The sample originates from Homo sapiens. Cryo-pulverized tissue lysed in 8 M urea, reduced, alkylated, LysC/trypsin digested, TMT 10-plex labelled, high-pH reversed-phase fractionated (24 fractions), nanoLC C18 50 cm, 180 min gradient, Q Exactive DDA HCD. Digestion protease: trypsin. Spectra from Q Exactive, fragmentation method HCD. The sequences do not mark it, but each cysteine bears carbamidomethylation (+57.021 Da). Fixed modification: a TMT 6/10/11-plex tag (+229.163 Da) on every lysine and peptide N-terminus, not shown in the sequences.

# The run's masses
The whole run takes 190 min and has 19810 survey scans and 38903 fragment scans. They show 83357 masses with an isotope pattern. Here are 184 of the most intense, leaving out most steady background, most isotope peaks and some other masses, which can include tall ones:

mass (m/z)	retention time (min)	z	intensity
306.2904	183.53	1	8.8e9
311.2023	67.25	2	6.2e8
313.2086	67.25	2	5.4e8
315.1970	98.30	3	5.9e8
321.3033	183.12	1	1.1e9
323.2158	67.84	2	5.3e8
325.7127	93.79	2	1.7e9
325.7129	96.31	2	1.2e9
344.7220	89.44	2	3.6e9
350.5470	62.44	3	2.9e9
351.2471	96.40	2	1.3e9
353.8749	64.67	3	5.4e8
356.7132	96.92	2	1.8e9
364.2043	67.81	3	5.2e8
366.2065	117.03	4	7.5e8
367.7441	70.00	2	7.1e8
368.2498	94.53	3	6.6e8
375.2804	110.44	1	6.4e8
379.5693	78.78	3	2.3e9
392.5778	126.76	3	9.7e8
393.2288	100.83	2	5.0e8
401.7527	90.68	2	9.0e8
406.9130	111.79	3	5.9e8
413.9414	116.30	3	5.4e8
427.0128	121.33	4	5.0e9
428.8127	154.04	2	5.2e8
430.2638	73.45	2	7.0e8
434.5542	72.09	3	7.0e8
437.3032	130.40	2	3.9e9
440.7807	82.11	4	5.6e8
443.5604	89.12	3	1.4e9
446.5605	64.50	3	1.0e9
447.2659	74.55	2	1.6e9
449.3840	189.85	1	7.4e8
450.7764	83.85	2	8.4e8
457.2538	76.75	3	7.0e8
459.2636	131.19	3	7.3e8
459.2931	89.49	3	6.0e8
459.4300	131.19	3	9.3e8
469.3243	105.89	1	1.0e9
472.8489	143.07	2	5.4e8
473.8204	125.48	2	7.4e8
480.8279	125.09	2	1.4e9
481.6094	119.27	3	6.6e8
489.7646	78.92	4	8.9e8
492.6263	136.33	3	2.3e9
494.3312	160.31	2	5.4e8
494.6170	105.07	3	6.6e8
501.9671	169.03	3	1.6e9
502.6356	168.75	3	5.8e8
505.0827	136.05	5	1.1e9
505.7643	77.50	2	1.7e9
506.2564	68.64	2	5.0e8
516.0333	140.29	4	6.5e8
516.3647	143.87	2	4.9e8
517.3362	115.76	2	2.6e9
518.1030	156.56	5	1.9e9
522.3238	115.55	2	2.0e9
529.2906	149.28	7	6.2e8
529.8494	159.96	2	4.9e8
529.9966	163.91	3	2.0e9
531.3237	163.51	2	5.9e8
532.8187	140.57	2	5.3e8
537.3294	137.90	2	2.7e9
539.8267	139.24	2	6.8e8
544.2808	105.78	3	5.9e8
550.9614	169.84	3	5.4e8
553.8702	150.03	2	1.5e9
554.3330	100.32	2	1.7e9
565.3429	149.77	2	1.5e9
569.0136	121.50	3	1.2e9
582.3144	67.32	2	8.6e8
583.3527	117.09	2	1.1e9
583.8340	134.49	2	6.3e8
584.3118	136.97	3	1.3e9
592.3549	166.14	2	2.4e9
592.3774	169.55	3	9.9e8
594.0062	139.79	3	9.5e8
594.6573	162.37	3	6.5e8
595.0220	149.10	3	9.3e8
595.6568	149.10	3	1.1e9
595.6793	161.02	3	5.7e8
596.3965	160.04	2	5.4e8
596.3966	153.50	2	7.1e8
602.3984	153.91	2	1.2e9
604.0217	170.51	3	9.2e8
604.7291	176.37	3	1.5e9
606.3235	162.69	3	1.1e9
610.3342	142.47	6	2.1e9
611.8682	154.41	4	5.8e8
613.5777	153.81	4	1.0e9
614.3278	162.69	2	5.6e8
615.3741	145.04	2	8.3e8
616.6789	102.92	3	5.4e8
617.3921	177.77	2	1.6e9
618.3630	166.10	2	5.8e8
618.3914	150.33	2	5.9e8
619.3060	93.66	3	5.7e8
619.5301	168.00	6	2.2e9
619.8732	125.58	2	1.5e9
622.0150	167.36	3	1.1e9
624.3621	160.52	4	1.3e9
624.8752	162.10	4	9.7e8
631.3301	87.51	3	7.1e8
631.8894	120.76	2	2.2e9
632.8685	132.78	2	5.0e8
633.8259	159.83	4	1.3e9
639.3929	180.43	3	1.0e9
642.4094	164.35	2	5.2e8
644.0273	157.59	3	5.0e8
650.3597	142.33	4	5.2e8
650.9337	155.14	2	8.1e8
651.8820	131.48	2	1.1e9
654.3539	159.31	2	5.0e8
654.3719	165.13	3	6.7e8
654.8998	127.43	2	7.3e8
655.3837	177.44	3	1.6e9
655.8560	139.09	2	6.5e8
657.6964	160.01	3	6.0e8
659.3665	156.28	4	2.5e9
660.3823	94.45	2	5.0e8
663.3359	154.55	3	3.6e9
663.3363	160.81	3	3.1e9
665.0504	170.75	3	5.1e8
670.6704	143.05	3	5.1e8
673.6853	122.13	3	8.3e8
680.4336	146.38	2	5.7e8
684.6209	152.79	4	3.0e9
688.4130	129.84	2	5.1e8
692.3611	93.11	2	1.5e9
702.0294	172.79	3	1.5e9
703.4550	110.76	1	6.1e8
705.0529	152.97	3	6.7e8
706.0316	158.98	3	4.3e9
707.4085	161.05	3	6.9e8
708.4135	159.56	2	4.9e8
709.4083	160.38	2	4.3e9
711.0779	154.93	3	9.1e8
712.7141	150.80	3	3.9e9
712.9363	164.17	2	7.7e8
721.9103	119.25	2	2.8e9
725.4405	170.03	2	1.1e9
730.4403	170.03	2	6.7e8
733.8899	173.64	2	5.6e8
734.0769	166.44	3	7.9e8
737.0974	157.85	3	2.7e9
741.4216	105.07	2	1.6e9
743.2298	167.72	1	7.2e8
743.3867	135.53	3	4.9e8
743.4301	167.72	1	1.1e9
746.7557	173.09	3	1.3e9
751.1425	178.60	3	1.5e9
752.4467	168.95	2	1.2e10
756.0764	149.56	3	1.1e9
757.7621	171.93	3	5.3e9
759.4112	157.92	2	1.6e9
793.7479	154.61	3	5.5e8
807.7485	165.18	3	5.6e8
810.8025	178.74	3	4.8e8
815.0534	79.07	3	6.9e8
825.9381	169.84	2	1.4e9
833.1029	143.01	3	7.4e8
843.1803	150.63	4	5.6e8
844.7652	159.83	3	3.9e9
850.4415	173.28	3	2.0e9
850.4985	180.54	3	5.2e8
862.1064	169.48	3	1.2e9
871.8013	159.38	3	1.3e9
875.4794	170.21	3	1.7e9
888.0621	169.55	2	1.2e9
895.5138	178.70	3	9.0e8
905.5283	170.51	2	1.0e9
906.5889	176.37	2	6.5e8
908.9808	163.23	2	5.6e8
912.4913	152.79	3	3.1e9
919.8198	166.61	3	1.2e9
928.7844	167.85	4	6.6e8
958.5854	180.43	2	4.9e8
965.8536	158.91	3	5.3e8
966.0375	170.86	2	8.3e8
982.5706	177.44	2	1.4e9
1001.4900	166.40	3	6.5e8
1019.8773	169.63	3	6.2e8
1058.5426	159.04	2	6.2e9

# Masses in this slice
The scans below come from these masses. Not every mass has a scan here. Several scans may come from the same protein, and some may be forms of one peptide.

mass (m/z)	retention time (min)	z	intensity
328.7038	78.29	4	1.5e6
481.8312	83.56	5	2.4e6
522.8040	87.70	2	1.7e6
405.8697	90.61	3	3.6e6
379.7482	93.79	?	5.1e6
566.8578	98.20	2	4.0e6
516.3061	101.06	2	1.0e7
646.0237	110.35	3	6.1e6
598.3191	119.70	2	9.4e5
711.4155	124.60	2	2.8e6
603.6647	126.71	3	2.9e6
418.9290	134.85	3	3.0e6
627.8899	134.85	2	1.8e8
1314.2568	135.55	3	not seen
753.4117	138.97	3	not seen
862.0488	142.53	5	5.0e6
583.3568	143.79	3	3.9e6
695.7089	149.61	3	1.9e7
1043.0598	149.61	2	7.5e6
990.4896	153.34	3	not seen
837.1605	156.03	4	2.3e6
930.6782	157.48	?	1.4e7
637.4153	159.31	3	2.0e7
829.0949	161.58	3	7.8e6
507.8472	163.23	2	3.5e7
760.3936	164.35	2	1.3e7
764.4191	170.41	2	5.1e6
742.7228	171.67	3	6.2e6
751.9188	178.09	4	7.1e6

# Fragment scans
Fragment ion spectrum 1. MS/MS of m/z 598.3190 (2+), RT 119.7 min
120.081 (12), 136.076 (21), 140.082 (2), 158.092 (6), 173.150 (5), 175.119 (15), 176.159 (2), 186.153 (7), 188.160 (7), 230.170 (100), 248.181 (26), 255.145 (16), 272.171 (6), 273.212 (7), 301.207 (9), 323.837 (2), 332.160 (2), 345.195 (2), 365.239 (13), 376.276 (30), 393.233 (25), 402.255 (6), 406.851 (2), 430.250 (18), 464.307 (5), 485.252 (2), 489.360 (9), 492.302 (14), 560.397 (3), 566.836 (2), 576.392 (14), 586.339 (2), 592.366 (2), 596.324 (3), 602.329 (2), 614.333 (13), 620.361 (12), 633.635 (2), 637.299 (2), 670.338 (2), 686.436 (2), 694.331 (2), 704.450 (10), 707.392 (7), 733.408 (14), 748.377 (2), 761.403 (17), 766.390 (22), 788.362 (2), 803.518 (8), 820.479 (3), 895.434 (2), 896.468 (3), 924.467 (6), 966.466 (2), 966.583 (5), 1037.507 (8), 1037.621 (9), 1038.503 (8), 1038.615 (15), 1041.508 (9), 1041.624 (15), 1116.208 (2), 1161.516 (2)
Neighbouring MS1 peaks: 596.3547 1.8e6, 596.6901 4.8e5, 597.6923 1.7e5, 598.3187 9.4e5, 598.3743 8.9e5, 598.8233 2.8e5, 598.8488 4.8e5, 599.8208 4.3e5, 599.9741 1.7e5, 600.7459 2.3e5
Ion assignments:
120.081	imm F
136.076	imm Y
158.092	y1-NH3+
175.119	y1+
230.170	tag ion
255.145	y2-NH3+
272.171	y2+
273.212	a1+
301.207	b1+
332.160	int PSF
402.255	a2+
430.250	b2+
586.339	a4+
596.324	b4-H2O+
614.333	b4+
733.408	a5+
748.377	y6-H2O+
761.403	b5+
766.390	y6+
895.434	y7+
896.468	a6+
924.467	b6+
Putative peptide: AEPSFYPR - almost certain

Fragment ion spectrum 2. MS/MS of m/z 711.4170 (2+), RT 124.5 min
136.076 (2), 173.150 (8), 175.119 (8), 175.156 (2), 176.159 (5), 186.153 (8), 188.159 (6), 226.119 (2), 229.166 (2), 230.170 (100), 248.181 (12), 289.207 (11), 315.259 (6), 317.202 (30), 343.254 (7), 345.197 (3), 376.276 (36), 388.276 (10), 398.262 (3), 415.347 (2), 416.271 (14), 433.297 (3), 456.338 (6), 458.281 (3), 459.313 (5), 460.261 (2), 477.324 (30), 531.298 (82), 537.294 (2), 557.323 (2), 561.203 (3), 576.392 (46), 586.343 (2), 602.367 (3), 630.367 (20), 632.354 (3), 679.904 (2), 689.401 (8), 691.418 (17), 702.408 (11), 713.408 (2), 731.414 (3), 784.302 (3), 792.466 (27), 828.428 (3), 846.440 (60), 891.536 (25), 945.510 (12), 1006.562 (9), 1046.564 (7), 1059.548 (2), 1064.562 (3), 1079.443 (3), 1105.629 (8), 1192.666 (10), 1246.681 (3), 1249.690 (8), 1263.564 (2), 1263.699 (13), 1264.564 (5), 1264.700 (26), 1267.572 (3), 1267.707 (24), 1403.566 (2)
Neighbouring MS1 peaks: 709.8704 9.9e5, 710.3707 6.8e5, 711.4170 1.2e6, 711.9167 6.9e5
Ion assignments:
230.170	tag ion
289.207	a1+
317.202	b1+
376.276	y1+
388.276	a2+
398.262	b2-H2O+
416.271	b2+
459.313	y2-H2O+
477.324	y2+
531.298	b3+
576.392	y3+
602.367	a4+
630.367	b4+
691.418	y4+
702.408	parent-H2O++
713.408	b5-H2O+
731.414	b5+
792.466	y5+
828.428	b6-H2O+
846.440	b6+
891.536	y6+
945.510	b7+
1006.562	y7+
1046.564	b8+
1105.629	y8+
Putative peptide: SVDVTDVTK - almost certain

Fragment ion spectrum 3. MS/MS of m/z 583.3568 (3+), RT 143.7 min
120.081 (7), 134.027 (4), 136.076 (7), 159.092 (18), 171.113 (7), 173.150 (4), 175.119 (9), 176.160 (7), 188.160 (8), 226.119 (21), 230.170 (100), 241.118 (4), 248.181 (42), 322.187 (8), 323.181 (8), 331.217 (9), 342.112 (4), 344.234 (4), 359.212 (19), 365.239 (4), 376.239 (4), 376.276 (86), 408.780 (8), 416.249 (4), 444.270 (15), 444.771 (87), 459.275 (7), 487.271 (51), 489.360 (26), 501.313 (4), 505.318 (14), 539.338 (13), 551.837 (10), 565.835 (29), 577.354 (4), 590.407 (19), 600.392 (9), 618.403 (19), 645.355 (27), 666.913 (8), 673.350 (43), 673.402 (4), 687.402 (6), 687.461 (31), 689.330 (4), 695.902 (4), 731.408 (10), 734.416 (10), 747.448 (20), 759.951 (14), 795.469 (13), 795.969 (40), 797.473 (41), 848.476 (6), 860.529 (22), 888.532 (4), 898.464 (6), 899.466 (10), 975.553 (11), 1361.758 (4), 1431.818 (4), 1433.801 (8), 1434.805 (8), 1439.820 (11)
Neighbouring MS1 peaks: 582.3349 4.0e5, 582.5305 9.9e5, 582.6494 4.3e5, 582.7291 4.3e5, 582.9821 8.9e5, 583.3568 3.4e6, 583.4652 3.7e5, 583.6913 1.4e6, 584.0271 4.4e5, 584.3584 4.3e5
Ion assignments:
159.092	imm W
230.170	tag ion
376.276	y1+
416.249	b1+
444.771	b3++
501.313	b4++
505.318	y2+
565.835	b5++
577.354	parent-H2O+++
600.392	y3-H2O+
618.403	y3+
666.913	y7++
747.448	y4+
860.529	y5+
888.532	b3+
975.553	y6+
Putative peptide: WKDIELEK - almost certain

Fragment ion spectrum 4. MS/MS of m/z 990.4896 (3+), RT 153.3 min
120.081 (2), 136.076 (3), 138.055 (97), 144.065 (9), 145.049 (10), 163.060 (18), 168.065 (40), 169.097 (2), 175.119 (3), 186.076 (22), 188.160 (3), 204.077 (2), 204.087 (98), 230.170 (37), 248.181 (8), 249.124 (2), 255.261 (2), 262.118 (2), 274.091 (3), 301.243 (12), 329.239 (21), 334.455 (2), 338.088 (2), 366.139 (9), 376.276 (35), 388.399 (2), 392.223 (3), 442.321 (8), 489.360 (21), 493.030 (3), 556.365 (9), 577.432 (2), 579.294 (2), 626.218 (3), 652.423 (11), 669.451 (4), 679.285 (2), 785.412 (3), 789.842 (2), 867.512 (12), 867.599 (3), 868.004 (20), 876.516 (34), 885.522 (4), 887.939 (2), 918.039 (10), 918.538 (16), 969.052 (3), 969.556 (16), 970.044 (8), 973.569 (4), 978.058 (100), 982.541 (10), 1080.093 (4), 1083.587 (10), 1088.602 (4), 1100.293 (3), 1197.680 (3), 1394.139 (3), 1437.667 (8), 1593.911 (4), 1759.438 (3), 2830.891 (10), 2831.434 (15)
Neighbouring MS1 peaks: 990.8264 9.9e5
Ion assignments:
136.076	imm Y
138.055	HexNAc fragment
144.065	HexNAc fragment
168.065	HexNAc-2H2O
186.076	HexNAc-H2O
204.087	HexNAc
230.170	tag ion
301.243	a1+
329.239	b1+
366.139	HexHexNAc
376.276	y1+
442.321	b2+
489.360	y2+
556.365	b3+
652.423	y3+
669.451	b4+
867.512	y5+
876.516	Y0++
885.522	b6+
978.058	Y1++
982.541	y6+
1083.587	y7+
Putative peptide: VLN[Glycan:HexNAc2Hex5]LTDNTYLK as its M+1 isotope - highly likely

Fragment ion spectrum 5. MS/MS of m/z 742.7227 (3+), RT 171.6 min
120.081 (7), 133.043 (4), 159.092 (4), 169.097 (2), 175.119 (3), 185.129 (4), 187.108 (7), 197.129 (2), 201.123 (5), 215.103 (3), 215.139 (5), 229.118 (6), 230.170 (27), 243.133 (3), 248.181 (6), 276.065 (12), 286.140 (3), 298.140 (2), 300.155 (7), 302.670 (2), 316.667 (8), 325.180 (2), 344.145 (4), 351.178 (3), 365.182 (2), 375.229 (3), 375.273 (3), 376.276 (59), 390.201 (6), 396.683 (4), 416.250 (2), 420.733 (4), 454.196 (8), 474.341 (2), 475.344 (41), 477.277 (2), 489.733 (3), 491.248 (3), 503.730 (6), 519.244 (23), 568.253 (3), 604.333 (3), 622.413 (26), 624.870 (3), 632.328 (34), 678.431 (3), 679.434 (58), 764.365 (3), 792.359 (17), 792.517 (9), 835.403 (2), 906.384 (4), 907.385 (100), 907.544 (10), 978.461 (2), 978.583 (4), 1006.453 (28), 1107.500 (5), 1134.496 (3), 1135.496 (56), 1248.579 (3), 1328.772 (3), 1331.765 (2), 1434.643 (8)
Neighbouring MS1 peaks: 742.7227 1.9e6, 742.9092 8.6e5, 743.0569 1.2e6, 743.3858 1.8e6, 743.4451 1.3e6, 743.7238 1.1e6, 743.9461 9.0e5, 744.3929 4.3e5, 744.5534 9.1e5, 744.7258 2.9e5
Ion assignments:
120.081	imm F
133.043	imm C(cam)
185.129	int LA
187.108	int DV-CO
201.123	int VE-CO
215.103	int DV
215.139	int EL-CO
229.118	int VE
230.170	tag ion
243.133	int EL
276.065	int CD
286.140	int DLG
300.155	int LAD
344.145	int DVE
376.276	y1+
390.201	b1+
475.344	y2+
491.248	a2+
519.244	b2+
604.333	a3+
622.413	y3+
632.328	b3+
679.434	y4+
764.365	a4+
792.359	b4+
792.517	y5+
907.385	b5+
907.544	y6+
978.461	a6+
978.583	y7+
1006.453	b6+
1107.500	a7+
1135.496	b7+
1248.579	b8+
1434.643	b10+
Putative peptide: CELCDVELADLGFVK - almost certain

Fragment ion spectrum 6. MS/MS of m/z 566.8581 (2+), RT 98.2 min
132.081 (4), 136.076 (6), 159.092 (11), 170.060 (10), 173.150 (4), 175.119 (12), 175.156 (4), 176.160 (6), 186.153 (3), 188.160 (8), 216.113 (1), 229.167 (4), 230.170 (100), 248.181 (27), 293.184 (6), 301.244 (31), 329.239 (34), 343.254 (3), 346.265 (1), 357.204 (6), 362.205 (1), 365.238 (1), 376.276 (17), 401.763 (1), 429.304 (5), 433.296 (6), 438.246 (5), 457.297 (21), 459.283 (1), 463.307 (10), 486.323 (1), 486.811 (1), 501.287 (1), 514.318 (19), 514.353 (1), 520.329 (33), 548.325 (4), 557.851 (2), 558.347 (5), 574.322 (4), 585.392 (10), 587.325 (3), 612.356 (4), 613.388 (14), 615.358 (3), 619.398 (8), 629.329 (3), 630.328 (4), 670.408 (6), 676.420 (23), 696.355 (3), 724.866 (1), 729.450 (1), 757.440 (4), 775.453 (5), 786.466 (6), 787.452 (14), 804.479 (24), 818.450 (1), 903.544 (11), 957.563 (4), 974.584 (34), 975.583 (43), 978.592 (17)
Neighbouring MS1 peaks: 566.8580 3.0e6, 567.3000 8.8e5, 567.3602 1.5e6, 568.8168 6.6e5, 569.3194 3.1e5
Ion assignments:
230.170	tag ion
301.244	a1+
329.239	b1+
376.276	y1+
429.304	a2+
457.297	b2+
463.307	y2+
486.323	a3+
514.318	b3+
520.329	y3+
557.851	parent-H2O++
558.347	parent-NH3++
585.392	a4+
613.388	b4+
619.398	y4+
670.408	b5+
676.420	y5+
729.450	a6+
757.440	b6+
786.466	y6-H2O+
787.452	y6-NH3+
804.479	y6+
Putative peptide: VQGVGSK - almost certain

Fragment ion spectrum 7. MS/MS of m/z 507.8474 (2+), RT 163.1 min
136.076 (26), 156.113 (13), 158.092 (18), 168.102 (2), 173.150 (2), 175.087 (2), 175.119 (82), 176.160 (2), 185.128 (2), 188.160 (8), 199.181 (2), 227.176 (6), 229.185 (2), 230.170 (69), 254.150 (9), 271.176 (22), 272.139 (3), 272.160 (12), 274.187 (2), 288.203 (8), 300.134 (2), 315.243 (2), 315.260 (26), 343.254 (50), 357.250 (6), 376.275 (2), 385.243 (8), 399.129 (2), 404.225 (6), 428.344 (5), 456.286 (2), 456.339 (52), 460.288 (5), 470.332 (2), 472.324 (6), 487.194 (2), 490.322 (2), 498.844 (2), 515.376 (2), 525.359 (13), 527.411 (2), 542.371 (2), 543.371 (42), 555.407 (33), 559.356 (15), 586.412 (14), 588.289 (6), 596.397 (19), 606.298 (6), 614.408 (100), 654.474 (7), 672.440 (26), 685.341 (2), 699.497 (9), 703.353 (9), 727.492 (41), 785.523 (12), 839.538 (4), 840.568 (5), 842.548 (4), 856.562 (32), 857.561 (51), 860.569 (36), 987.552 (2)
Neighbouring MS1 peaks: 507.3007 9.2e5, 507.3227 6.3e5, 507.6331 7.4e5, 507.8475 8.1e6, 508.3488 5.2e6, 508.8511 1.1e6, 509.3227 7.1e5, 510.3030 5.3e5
Ion assignments:
158.092	y1-NH3+
175.119	y1+
185.128	int AL
199.181	int LI-CO
227.176	int LI
230.170	tag ion
254.150	int LSA-H2O
271.176	y2-NH3+
272.160	int LSA
288.203	y2+
315.260	a1+
343.254	b1+
385.243	int LSAL
428.344	a2+
456.339	b2+
472.324	y4+
498.844	parent-H2O++
515.376	a3+
525.359	b3-H2O+
543.371	b3+
559.356	y5+
586.412	a4+
596.397	b4-H2O+
614.408	b4+
672.440	y6+
699.497	a5+
727.492	b5+
840.568	b6+
Putative peptide: LLSALIR - about even; or LLSAILR - less likely; or ILSAILR - less likely; or IISAILR - less likely

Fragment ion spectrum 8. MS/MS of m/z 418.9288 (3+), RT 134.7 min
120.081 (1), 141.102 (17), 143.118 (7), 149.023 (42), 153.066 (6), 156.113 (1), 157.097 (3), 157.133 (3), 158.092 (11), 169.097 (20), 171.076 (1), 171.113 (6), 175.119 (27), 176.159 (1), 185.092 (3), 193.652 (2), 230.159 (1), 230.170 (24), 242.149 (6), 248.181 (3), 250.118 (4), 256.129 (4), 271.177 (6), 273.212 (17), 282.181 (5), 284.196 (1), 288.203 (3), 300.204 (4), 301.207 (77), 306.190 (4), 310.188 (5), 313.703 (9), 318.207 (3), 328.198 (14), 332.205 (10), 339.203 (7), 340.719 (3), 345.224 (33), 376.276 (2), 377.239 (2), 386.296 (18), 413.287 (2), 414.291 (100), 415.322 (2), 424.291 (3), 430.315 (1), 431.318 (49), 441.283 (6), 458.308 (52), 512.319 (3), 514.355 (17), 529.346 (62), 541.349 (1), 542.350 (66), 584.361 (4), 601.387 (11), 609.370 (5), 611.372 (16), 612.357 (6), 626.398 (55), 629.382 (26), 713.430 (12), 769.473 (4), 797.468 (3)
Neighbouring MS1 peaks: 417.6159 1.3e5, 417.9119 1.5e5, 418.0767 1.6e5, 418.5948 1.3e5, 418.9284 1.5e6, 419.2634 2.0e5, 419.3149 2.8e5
Ion assignments:
141.102	int PA-CO
143.118	int LG-CO
157.097	int SP-CO
158.092	y1-NH3+
169.097	int PA
171.113	int LG
175.119	y1+
185.092	int SP
230.170	tag ion
242.149	int LQ
256.129	int SPA
271.177	y2-NH3+
273.212	a1+
282.181	int PAL
284.196	int LGL
288.203	y2+
301.207	b1+
313.703	y6++
328.198	y3-NH3+
339.203	int PALG
345.224	y3+
386.296	a2+
414.291	b2+
441.283	y4-NH3+
458.308	y4+
512.319	y5-NH3+
514.355	a3+
529.346	y5+
542.350	b3+
601.387	a4+
609.370	y6-NH3+
611.372	b4-H2O+
612.357	b4-NH3+
626.398	y6+
629.382	b4+
713.430	y7+
769.473	a6+
797.468	b6+
Putative peptide: ALQSPALGLR - almost certain

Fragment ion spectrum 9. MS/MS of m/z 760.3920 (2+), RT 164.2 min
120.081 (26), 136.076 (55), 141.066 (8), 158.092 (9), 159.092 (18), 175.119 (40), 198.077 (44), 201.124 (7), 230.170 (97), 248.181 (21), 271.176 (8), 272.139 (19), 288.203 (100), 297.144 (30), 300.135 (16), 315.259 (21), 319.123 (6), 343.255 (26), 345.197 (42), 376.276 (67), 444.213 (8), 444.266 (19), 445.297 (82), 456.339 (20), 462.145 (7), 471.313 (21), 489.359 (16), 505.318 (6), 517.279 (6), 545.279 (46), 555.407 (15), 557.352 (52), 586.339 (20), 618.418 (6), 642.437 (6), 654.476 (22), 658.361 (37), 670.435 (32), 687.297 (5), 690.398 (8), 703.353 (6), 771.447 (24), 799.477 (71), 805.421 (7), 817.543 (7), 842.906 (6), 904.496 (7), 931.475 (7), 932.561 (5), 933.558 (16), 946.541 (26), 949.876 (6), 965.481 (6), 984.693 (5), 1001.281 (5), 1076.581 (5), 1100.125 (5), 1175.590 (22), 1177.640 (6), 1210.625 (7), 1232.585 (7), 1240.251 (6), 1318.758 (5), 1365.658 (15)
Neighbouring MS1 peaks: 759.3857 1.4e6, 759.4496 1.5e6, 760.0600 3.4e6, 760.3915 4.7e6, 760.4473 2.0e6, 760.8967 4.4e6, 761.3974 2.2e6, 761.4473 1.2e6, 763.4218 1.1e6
Ion assignments:
158.092	y1-NH3+
159.092	imm W
175.119	y1+
230.170	tag ion
271.176	y2-NH3+
288.203	y2+
345.197	b1+
462.145	int CWD
517.279	a3+
545.279	b3+
658.361	b4+
771.447	b5+
931.475	b6+
1175.590	y9+
1232.585	b8+
Putative peptide: DAELLCWDLR - almost certain

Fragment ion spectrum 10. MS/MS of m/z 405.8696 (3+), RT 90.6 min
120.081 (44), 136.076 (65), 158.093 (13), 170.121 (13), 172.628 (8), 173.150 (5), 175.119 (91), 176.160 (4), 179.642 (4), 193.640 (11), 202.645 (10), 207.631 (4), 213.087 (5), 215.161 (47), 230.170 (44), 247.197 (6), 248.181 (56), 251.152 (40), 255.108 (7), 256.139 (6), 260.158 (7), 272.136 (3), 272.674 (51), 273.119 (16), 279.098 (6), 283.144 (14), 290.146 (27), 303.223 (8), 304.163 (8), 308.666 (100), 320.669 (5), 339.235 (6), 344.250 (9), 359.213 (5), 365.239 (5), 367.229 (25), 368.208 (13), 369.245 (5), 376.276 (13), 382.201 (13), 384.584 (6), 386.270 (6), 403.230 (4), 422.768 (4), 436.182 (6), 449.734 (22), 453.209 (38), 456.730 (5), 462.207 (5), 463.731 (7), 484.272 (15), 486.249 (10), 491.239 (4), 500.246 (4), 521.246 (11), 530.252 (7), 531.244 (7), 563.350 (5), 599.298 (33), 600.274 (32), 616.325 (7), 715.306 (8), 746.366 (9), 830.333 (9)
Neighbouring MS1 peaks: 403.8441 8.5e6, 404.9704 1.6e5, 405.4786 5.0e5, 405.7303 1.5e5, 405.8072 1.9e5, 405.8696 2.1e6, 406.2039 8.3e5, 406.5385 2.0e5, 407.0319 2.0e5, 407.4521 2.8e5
Ion assignments:
120.081	imm F
136.076	imm Y
158.093	y1-NH3+
175.119	y1+
193.640	b1++
230.170	tag ion
251.152	b2++
272.136	y2-H2O+
273.119	y2-NH3+
279.098	int YD
290.146	y2+
308.666	b3++
382.201	b4++
386.270	b1+
436.182	y3-NH3+
453.209	y3+
463.731	b5++
484.272	b2-NH3+
521.246	b6++
599.298	b3-NH3+
600.274	y4+
616.325	b3+
715.306	y5+
746.366	b4-NH3+
830.333	y6+
Putative peptide: RDDFYDR - almost certain

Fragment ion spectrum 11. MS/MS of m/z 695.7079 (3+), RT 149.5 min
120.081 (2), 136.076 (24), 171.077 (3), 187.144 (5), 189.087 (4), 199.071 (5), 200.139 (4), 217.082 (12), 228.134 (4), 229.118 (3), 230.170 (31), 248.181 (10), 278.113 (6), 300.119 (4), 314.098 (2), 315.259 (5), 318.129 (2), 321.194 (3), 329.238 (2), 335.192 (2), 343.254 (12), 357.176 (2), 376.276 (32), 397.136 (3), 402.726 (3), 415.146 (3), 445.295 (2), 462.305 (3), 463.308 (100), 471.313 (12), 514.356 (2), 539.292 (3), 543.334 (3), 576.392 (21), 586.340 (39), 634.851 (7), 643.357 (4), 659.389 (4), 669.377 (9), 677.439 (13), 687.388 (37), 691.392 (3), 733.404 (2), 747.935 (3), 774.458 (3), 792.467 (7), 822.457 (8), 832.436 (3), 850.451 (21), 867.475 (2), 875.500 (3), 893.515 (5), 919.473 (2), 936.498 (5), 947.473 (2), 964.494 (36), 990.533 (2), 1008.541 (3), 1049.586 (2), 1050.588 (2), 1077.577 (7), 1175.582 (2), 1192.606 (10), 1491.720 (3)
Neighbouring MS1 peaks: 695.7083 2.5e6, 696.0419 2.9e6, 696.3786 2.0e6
Ion assignments:
136.076	imm Y
189.087	int DT-CO
199.071	int DT-H2O
200.139	int NL-CO
217.082	int DT
228.134	int NL
229.118	int LD
230.170	tag ion
278.113	int YN
300.119	int TDT-H2O
315.259	a1+
318.129	int TDT
343.254	b1+
376.276	y1+
445.295	y2-H2O+
463.308	y2+
471.313	b2+
576.392	y3+
586.340	b3+
659.389	a4+
669.377	b4-H2O+
677.439	y4+
687.388	b4+
774.458	y5-H2O+
792.467	y5+
822.457	a5+
832.436	b5-H2O+
850.451	b5+
875.500	y6-H2O+
893.515	y6+
936.498	a6+
947.473	b6-NH3+
964.494	b6+
990.533	y7-H2O+
1008.541	y7+
1049.586	a7+
1050.588	a7+ iso1
1077.577	b7+
1175.582	b8-NH3+
1192.606	b8+
1491.720	b11-H2O+
Putative peptide: LQDTYNLDTDTISK - almost certain

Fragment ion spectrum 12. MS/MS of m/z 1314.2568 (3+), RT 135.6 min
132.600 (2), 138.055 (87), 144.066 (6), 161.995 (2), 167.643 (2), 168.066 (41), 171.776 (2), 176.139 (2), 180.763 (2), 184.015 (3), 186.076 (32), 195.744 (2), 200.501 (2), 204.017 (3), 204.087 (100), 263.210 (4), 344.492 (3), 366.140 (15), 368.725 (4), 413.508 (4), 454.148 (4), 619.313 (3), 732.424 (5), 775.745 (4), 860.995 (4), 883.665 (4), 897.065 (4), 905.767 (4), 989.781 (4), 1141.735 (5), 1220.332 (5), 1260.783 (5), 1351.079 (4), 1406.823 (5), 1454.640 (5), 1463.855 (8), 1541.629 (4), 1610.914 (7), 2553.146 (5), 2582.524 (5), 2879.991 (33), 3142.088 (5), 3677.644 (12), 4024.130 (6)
Ion assignments: no assignments
Putative peptide: no peptide assigned

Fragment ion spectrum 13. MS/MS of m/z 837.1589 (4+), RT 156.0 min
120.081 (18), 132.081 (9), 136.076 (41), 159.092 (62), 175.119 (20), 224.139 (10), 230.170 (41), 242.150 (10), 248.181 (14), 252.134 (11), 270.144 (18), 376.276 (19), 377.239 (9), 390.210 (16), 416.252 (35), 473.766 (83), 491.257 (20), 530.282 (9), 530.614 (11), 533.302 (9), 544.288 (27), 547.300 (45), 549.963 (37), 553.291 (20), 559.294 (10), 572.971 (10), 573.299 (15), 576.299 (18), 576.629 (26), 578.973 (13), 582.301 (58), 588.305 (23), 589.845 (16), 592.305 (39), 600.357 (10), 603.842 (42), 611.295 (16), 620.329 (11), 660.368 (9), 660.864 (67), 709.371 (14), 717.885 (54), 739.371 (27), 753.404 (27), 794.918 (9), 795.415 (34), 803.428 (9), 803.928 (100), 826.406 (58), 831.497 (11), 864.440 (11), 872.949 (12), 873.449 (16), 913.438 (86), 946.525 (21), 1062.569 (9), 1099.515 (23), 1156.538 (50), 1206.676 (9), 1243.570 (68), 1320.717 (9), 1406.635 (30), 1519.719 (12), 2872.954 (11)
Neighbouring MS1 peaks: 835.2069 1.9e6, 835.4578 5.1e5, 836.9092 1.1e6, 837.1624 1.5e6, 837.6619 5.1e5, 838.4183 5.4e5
Ion assignments:
120.081	imm F
136.076	imm Y
159.092	imm W
175.119	y1+
230.170	tag ion
390.210	y4+
416.252	b3++
473.766	b4++
491.257	y5+
547.300	b5++
592.305	y6+
603.842	b6++
660.864	b7++
709.371	b8-NH3++
717.885	b8++
739.371	y7+
753.404	b9++
826.406	y8+
831.497	b3+
913.438	y9+
946.525	b4+
1099.515	y10+
1156.538	y11+
1206.676	b6+
1243.570	y12+
1320.717	b7+
1406.635	y13+
1519.719	y14+
Putative peptide: KEDDFLNNAM[Oxidation]SSLYSGWSSFTTGASR - almost certain

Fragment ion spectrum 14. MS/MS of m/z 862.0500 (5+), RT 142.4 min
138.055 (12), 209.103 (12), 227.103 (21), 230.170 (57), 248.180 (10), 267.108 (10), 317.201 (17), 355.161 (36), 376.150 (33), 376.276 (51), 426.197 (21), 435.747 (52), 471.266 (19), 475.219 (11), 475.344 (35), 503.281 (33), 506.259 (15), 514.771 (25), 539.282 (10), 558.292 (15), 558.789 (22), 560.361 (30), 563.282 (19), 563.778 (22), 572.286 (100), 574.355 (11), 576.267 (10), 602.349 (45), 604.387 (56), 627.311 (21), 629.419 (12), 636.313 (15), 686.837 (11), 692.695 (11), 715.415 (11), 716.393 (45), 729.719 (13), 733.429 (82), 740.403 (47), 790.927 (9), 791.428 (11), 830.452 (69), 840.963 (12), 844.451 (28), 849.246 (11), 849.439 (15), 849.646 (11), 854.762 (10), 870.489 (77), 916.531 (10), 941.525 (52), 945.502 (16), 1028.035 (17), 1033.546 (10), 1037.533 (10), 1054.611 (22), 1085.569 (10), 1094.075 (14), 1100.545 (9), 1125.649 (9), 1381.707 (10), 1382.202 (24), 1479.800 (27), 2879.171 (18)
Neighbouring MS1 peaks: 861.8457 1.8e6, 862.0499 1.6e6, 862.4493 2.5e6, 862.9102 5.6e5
Ion assignments:
209.103	int AH
227.103	int PE
230.170	tag ion
267.108	int HE
317.201	b1+
355.161	int PEQ
376.150	int PYD
376.276	y1+
426.197	int PEQA
435.747	y5++
471.266	y6++
475.219	int PYDV
475.344	y2+
503.281	b2+
539.282	int PEQAL
574.355	a3+
576.267	int PYDVT
602.349	b3+
604.387	y3+
629.419	int ASKL
715.415	y4-H2O+
716.393	b4+
733.429	y4+
740.403	y11++
790.927	y12++
791.428	y12++ iso1
844.451	b5+
870.489	y5+
941.525	y6+
1028.035	y16++
1033.546	y24+++
1054.611	y7+
1125.649	y8+
1479.800	y11+
Putative peptide: SWVNQM[Oxidation]ESQTGEASKLPYDVTPEQALAHEEVK as its M+1 isotope - highly likely

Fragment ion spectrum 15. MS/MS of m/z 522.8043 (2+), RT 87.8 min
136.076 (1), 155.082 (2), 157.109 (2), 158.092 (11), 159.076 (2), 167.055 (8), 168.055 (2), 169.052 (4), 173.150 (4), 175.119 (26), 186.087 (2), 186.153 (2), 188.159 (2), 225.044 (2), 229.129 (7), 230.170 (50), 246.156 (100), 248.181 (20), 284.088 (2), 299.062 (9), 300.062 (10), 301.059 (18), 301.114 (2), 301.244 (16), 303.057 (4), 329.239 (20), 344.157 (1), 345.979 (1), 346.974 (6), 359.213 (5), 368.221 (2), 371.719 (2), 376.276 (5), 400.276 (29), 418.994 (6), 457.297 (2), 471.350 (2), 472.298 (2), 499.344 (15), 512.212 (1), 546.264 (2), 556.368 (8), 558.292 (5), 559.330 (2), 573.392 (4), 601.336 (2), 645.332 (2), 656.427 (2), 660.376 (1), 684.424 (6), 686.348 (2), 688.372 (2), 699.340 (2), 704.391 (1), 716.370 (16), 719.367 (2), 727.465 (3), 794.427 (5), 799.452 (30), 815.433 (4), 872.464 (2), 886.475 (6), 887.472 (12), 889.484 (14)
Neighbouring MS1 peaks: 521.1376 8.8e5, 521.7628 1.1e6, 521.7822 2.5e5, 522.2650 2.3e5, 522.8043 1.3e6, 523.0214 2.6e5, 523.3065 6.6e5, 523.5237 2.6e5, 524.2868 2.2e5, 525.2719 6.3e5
Ion assignments:
157.109	y1-H2O+
158.092	y1-NH3+
175.119	y1+
186.087	int GQ
229.129	y2-NH3+
230.170	tag ion
246.156	y2+
301.114	int GQD
301.244	a1+
329.239	b1+
344.157	y3-NH3+
400.276	b2+
471.350	a3+
499.344	b3+
546.264	y5+
556.368	b4+
645.332	y6+
656.427	a5+
684.424	b5+
699.340	y7-NH3+
716.370	y7+
799.452	b6+
Putative peptide: VAVGQDAR - almost certain

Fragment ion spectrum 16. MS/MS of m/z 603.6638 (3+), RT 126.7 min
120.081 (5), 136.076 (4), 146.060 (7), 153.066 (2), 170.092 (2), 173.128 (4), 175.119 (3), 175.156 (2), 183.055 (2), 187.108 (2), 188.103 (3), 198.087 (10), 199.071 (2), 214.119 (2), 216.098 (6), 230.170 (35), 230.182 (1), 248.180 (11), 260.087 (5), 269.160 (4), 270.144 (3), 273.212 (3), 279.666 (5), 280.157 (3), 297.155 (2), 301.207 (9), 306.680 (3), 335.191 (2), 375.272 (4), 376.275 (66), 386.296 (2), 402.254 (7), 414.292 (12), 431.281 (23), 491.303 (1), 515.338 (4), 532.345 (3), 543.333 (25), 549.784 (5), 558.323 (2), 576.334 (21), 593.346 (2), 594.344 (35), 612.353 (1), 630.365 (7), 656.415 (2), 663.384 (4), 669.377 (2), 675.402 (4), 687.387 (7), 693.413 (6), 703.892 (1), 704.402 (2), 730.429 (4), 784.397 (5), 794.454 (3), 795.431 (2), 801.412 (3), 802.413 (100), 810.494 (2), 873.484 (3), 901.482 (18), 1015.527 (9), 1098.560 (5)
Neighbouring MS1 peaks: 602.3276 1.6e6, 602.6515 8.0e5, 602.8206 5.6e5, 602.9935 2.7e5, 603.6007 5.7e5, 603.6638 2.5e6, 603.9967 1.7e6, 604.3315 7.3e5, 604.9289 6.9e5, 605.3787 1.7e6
Ion assignments:
188.103	int NT-CO
198.087	int NT-H2O
214.119	int VN
216.098	int NT
230.170	tag ion
260.087	int SGD
273.212	a1+
301.207	b1+
376.275	y1+
386.296	a2+
414.292	b2+
515.338	a3+
543.333	b3+
576.334	y2-H2O+
594.344	y2+
612.353	b4-H2O+
630.365	b4+
669.377	b5-H2O+
675.402	y3-H2O+
687.387	b5+
693.413	y3+
784.397	b6-H2O+
794.454	y4+
802.413	b6+
873.484	a7+
901.482	b7+
1015.527	b8+
1098.560	b9-H2O+
Putative peptide: ALESGDVNTVW[Dioxidation]K - highly likely

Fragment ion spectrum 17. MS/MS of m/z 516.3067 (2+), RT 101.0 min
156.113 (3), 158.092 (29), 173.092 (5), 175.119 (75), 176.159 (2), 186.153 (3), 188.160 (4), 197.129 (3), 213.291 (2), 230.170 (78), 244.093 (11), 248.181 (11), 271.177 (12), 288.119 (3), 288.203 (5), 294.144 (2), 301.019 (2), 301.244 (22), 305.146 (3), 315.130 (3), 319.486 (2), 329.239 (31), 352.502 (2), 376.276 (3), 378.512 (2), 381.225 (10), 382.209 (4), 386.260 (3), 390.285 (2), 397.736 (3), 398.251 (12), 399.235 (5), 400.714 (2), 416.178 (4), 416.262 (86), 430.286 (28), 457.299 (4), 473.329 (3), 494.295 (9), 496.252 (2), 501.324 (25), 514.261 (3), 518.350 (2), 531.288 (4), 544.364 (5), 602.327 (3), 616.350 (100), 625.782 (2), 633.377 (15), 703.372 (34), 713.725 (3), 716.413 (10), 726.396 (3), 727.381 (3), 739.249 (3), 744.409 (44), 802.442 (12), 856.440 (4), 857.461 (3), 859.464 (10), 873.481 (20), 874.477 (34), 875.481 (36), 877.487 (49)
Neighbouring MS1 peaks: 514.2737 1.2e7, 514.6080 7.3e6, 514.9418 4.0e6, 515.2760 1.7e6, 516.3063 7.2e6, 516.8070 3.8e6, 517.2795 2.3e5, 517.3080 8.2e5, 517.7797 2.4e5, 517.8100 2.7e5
Ion assignments:
158.092	y1-NH3+
173.092	int TA
175.119	y1+
230.170	tag ion
244.093	int DQ
271.177	y2-NH3+
288.119	int TAD
288.203	y2+
301.244	a1+
315.130	int ADQ
329.239	b1+
398.251	y3-H2O+
399.235	y3-NH3+
416.178	int TADQ
416.262	y3+
430.286	b2+
473.329	a3+
501.324	b3+
514.261	y4-NH3+
531.288	y4+
602.327	y5+
616.350	b4+
703.372	y6+
716.413	a5+
726.396	b5-H2O+
727.381	b5-NH3+
744.409	b5+
Putative peptide: VTADQLR - almost certain

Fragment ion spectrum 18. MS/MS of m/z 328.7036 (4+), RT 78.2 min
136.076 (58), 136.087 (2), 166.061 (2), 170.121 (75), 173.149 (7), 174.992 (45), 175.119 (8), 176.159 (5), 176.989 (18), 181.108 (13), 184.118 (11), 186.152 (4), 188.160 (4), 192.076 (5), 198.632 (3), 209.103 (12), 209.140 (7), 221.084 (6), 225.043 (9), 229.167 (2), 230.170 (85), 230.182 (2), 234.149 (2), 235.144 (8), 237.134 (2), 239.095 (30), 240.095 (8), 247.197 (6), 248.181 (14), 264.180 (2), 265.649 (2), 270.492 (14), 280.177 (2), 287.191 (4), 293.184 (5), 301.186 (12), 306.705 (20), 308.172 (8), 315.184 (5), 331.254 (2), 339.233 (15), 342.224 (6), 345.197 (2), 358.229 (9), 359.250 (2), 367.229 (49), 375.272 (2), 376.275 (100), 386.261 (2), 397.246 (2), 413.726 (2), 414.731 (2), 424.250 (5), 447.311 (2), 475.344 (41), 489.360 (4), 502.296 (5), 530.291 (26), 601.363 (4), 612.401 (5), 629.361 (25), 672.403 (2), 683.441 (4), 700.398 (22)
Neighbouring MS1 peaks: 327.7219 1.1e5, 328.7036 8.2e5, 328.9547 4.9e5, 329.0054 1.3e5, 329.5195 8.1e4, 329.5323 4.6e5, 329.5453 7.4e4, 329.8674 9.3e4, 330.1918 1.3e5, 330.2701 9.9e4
Ion assignments:
136.076	imm Y
181.108	int AH-CO
184.118	b1++
209.103	int AH
209.140	int HV-CO
230.170	tag ion
237.134	int HV
265.649	b2++
306.705	y3++
308.172	int VAH
315.184	b3++
339.233	a1+
342.224	y4++
359.250	y1-NH3+
367.229	b1+
376.275	y1+
475.344	y2+
502.296	a2+
530.291	b2+
601.363	a3+
612.401	y3+
629.361	b3+
672.403	a4+
683.441	y4+
700.398	b4+
Putative peptide: HYVAHVK - almost certain

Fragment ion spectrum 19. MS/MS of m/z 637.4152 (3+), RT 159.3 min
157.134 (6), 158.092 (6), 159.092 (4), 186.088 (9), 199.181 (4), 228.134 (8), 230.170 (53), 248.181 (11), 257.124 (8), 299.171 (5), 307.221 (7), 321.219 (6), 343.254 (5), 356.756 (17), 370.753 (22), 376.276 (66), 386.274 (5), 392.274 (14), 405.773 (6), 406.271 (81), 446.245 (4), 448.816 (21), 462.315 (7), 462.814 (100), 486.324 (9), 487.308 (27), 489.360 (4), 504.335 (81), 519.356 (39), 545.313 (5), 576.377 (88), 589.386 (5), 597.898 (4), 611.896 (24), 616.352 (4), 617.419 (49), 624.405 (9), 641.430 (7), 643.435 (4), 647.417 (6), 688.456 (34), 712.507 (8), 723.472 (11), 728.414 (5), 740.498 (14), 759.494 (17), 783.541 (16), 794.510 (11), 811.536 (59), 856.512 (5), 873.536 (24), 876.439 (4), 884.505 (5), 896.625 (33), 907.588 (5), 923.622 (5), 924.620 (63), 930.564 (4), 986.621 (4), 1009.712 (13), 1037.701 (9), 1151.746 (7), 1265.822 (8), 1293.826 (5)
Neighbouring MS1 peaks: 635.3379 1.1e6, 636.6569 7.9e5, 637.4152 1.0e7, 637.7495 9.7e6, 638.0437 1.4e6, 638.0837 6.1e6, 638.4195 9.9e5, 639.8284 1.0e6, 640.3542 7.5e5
Ion assignments:
158.092	int NA-CO
186.088	int NA
228.134	int IN
230.170	tag ion
257.124	int NAA
299.171	int INA
321.219	b4++
370.753	b5++
376.276	y1+
386.274	b1+
406.271	b6++
462.814	b7++
486.324	y2-H2O+
487.308	y2-NH3+
504.335	y2+
519.356	b8++
576.377	b9++
611.896	b10++
617.419	y3+
624.405	b4-NH3+
641.430	b4+
647.417	b11++
688.456	y4+
712.507	a5+
723.472	b5-NH3+
740.498	b5+
759.494	y5+
783.541	a6+
794.510	b6-NH3+
811.536	b6+
856.512	y6-NH3+
873.536	y6+
896.625	a7+
907.588	b7-NH3+
924.620	b7+
986.621	y7+
1009.712	a8+
1037.701	b8+
1151.746	b9+
1265.822	a11+
1293.826	b11+
Putative peptide: RLAAVALINAAIQK - almost certain

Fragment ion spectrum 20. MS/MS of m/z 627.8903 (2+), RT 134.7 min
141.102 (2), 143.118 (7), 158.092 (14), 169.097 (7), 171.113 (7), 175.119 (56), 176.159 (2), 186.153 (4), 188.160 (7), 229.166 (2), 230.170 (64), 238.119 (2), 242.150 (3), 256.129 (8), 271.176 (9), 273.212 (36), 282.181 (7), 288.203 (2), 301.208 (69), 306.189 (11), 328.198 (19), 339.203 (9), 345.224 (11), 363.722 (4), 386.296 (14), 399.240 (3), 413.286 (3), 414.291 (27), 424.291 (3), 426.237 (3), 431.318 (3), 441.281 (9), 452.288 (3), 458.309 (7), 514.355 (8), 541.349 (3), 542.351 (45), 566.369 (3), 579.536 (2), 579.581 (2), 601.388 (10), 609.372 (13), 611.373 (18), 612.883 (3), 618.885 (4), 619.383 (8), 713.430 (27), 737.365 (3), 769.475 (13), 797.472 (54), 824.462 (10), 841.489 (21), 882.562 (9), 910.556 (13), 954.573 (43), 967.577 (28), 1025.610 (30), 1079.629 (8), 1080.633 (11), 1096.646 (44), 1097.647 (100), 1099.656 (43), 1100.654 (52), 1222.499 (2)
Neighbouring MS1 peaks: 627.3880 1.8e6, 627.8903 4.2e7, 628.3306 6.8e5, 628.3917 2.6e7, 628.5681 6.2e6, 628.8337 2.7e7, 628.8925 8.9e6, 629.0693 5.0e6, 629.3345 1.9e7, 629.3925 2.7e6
The same neutral mass as scan 8, in a different charge state and at about the same time. The peaks in common include that scan's b2+, b3+, b6+, y1+, y2+, y3+, y4+ and y7+.
Ion assignments:
141.102	int PA-CO
143.118	int LG-CO
158.092	y1-NH3+
169.097	int PA
171.113	int LG
175.119	y1+
230.170	tag ion
238.119	int SPA-H2O
242.150	int LQ
256.129	int SPA
271.176	y2-NH3+
273.212	a1+
282.181	int PAL
288.203	y2+
301.208	b1+
328.198	y3-NH3+
339.203	int PALG
345.224	y3+
386.296	a2+
414.291	b2+
426.237	int LQSP
441.281	y4-NH3+
452.288	int PALGL
458.309	y4+
514.355	a3+
542.351	b3+
609.372	y6-NH3+
611.373	b4-H2O+
618.885	parent-H2O++
619.383	parent-NH3++
713.430	y7+
769.475	a6+
797.472	b6+
824.462	y8-NH3+
841.489	y8+
882.562	a7+
910.556	b7+
954.573	y9+
967.577	b8+
Putative peptide: ALQSPALGLR - almost certain

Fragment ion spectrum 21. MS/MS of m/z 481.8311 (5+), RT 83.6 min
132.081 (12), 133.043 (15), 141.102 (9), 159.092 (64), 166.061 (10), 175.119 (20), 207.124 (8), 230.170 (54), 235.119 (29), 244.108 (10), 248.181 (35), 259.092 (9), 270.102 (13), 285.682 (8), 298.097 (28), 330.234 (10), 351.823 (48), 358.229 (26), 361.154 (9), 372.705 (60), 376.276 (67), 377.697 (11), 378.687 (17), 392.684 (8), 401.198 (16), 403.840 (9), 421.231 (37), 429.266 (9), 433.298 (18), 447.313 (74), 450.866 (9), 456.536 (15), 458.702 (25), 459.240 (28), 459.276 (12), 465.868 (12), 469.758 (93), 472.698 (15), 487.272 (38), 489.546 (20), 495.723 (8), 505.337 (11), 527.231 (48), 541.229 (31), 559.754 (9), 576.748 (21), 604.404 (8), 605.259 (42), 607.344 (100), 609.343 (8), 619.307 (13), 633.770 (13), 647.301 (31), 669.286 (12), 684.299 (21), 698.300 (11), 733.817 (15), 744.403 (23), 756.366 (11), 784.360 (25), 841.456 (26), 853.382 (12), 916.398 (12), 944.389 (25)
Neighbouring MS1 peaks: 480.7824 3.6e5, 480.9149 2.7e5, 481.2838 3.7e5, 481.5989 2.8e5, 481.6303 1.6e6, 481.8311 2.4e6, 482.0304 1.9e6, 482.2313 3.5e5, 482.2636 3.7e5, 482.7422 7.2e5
Ion assignments:
133.043	imm C(cam)
159.092	imm W
207.124	int PH-CO
230.170	tag ion
235.119	int PH
244.108	int GW
270.102	int CH-CO
298.097	int CH
330.234	a1+
358.229	b1+
361.154	b6+++
372.705	y4++
376.276	y1+
392.684	b4++
403.840	b8+++
421.231	y5++
447.313	y2+
459.276	a2+
465.868	b9+++
469.758	y6++
472.698	b5++
487.272	b2+
489.546	b10+++
541.229	b6++
576.748	b7++
605.259	b8++
607.344	y3+
619.307	a3+
647.301	b3+
698.300	b9++
733.817	b10++
744.403	y4+
756.366	a4+
784.360	b4+
841.456	y5+
916.398	a5+
944.389	b5+
Putative peptide: QECHCHAGWAPPHCAK as its M+1 isotope - almost certain

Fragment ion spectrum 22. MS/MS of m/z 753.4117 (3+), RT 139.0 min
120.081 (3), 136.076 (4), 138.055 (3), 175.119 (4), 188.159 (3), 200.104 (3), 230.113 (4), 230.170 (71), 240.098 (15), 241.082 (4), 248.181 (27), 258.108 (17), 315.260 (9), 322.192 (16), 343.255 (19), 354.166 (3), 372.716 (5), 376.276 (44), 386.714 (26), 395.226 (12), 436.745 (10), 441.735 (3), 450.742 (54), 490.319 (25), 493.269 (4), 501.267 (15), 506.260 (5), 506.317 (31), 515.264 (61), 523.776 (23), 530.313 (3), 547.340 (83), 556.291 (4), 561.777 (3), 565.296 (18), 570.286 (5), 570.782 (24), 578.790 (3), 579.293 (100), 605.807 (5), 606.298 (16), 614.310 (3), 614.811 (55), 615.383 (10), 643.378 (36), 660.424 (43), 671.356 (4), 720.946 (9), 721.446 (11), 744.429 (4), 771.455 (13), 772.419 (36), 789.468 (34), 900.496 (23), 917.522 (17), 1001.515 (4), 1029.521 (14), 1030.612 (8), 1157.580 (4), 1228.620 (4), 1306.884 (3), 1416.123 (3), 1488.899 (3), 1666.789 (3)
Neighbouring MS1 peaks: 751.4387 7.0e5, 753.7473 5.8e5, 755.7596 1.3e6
Ion assignments:
136.076	imm Y
200.104	int QA
230.113	int EQ-CO
230.170	tag ion
240.098	int EQ-H2O
258.108	int EQ
315.260	a1+
322.192	b3++
343.255	b1+
376.276	y1+
386.714	b4++
441.735	b5-H2O++
450.742	b5++
490.319	y2+
506.260	b6-H2O++
506.317	b2+
515.264	b6++
530.313	y3-NH3+
547.340	y3+
570.286	b7-H2O++
570.782	b7-NH3++
579.293	b7++
605.807	b8-H2O++
606.298	b8-NH3++
614.811	b8++
615.383	a3+
643.378	b3+
660.424	y4+
671.356	b9++
744.429	a4+
771.455	y5-H2O+
772.419	b4+
789.468	y5+
917.522	y6+
1029.521	b6+
1030.612	y7+
1157.580	b7+
1228.620	b8+
Putative peptide: IYHEQEQALQELGNK - almost certain

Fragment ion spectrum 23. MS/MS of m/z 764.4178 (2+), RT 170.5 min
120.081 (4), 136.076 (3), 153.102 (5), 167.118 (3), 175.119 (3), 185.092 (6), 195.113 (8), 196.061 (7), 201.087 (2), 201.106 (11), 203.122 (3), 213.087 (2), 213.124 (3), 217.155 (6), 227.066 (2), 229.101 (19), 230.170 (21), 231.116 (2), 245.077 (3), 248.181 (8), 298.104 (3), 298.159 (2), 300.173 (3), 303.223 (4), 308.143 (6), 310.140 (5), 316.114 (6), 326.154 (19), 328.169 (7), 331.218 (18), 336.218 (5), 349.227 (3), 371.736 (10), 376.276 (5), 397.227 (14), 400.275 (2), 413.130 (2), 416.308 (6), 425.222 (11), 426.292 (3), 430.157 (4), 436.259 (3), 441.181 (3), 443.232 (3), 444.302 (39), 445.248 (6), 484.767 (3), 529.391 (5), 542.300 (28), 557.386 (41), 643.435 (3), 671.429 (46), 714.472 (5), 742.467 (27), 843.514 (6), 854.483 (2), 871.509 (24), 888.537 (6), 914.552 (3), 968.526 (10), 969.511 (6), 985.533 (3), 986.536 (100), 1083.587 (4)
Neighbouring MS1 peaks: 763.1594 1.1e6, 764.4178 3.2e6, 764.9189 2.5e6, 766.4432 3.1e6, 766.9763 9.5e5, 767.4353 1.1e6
Ion assignments:
167.118	int PP-CO
185.092	int DP-CO
195.113	int PP
201.087	int AE
201.106	int PM-CO
203.122	int MV-CO
213.087	int DP
217.155	y2+
227.066	int ED-H2O
229.101	int PM
230.170	tag ion
231.116	int MV
245.077	int ED
298.104	int AED-H2O
303.223	a1+
310.140	int DPP
316.114	int AED
326.154	int PPM
328.169	int PMV
331.218	b1+
416.308	a2+
425.222	int PPMV
426.292	b2-H2O+
430.157	int NAED
441.181	int DPPM
444.302	b2+
445.248	y4+
529.391	a3+
542.300	y5+
557.386	b3+
643.435	a4+
671.429	b4+
714.472	a5+
742.467	b5+
843.514	a6+
854.483	b6-NH3+
871.509	b6+
968.526	b7-H2O+
969.511	b7-NH3+
986.536	b7+
1083.587	b8+
Putative peptide: TLINAEDPPMVV - almost certain

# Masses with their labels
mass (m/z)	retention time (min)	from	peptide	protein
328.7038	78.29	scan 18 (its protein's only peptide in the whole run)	HYVAHVK	ITGA9 (rests on one peptide)
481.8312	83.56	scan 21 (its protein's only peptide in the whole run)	QECHCHAGWAPPHCAK as its M+1 isotope	ADAM8 (rests on one peptide)
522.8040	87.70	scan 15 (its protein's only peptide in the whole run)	VAVGQDAR	NHSL2 (rests on one peptide)
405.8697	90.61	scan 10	RDDFYDR	RALY
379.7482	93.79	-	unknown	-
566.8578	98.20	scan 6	VQGVGSK	ARFGAP1
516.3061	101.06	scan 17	VTADQLR	ECE1
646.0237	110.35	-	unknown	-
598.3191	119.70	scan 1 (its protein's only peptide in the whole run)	AEPSFYPR	NOL11 (rests on one peptide)
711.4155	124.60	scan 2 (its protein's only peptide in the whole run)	SVDVTDVTK	PHF2 (rests on one peptide)
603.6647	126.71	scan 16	ALESGDVNTVW[Dioxidation]K	IQGAP1
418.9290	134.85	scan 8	ALQSPALGLR	IQGAP1
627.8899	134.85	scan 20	ALQSPALGLR	IQGAP1
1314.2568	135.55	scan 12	unknown	-
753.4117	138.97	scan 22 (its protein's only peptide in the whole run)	IYHEQEQALQELGNK	RUFY2 (or a close relative) (rests on one peptide)
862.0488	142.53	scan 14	SWVNQM[Oxidation]ESQTGEASKLPYDVTPEQALAHEEVK as its M+1 isotope	IQGAP1
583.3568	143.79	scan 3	WKDIELEK	ARFGAP1
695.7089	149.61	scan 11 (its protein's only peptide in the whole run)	LQDTYNLDTDTISK	P4HA1 (rests on one peptide)
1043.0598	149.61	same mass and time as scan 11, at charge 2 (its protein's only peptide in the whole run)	LQDTYNLDTDTISK	P4HA1 (rests on one peptide)
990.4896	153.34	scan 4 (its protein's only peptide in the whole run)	VLN[Glycan:HexNAc2Hex5]LTDNTYLK as its M+1 isotope	ITGA9 (rests on one peptide)
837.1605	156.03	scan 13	KEDDFLNNAM[Oxidation]SSLYSGWSSFTTGASR	ARFGAP1
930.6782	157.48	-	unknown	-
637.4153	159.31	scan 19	RLAAVALINAAIQK	IQGAP1
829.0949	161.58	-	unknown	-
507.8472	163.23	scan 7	LLSALIR (I or L uncertain)	RAP1GDS1 (or a close relative)
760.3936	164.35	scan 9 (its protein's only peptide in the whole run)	DAELLCWDLR	WRAP53 (rests on one peptide)
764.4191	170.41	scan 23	TLINAEDPPMVV	IQGAP1
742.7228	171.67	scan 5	CELCDVELADLGFVK	LIMS2
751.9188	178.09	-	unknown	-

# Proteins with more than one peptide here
- Scans 3, 6 and 13: 3 peptides of ADP-ribosylation factor GTPase-activating protein 1 (ARFGAP1, Q8N6T3). These scans cover residues 67-74, 195-220 and 279-285 of its 406 residues.
- Scans 4 and 18: 2 peptides of Integrin alpha-9 (ITGA9, Q13797). These scans cover residues 223-233 and 557-563 of its 1035 residues.
- Scans 8, 14, 16, 19, 20 and 23: 5 peptides of Ras GTPase-activating-like protein IQGAP1 (IQGAP1, P46940). These scans cover residues 327-336, 388-401, 466-477, 857-868 and 1097-1128 of its 1657 residues.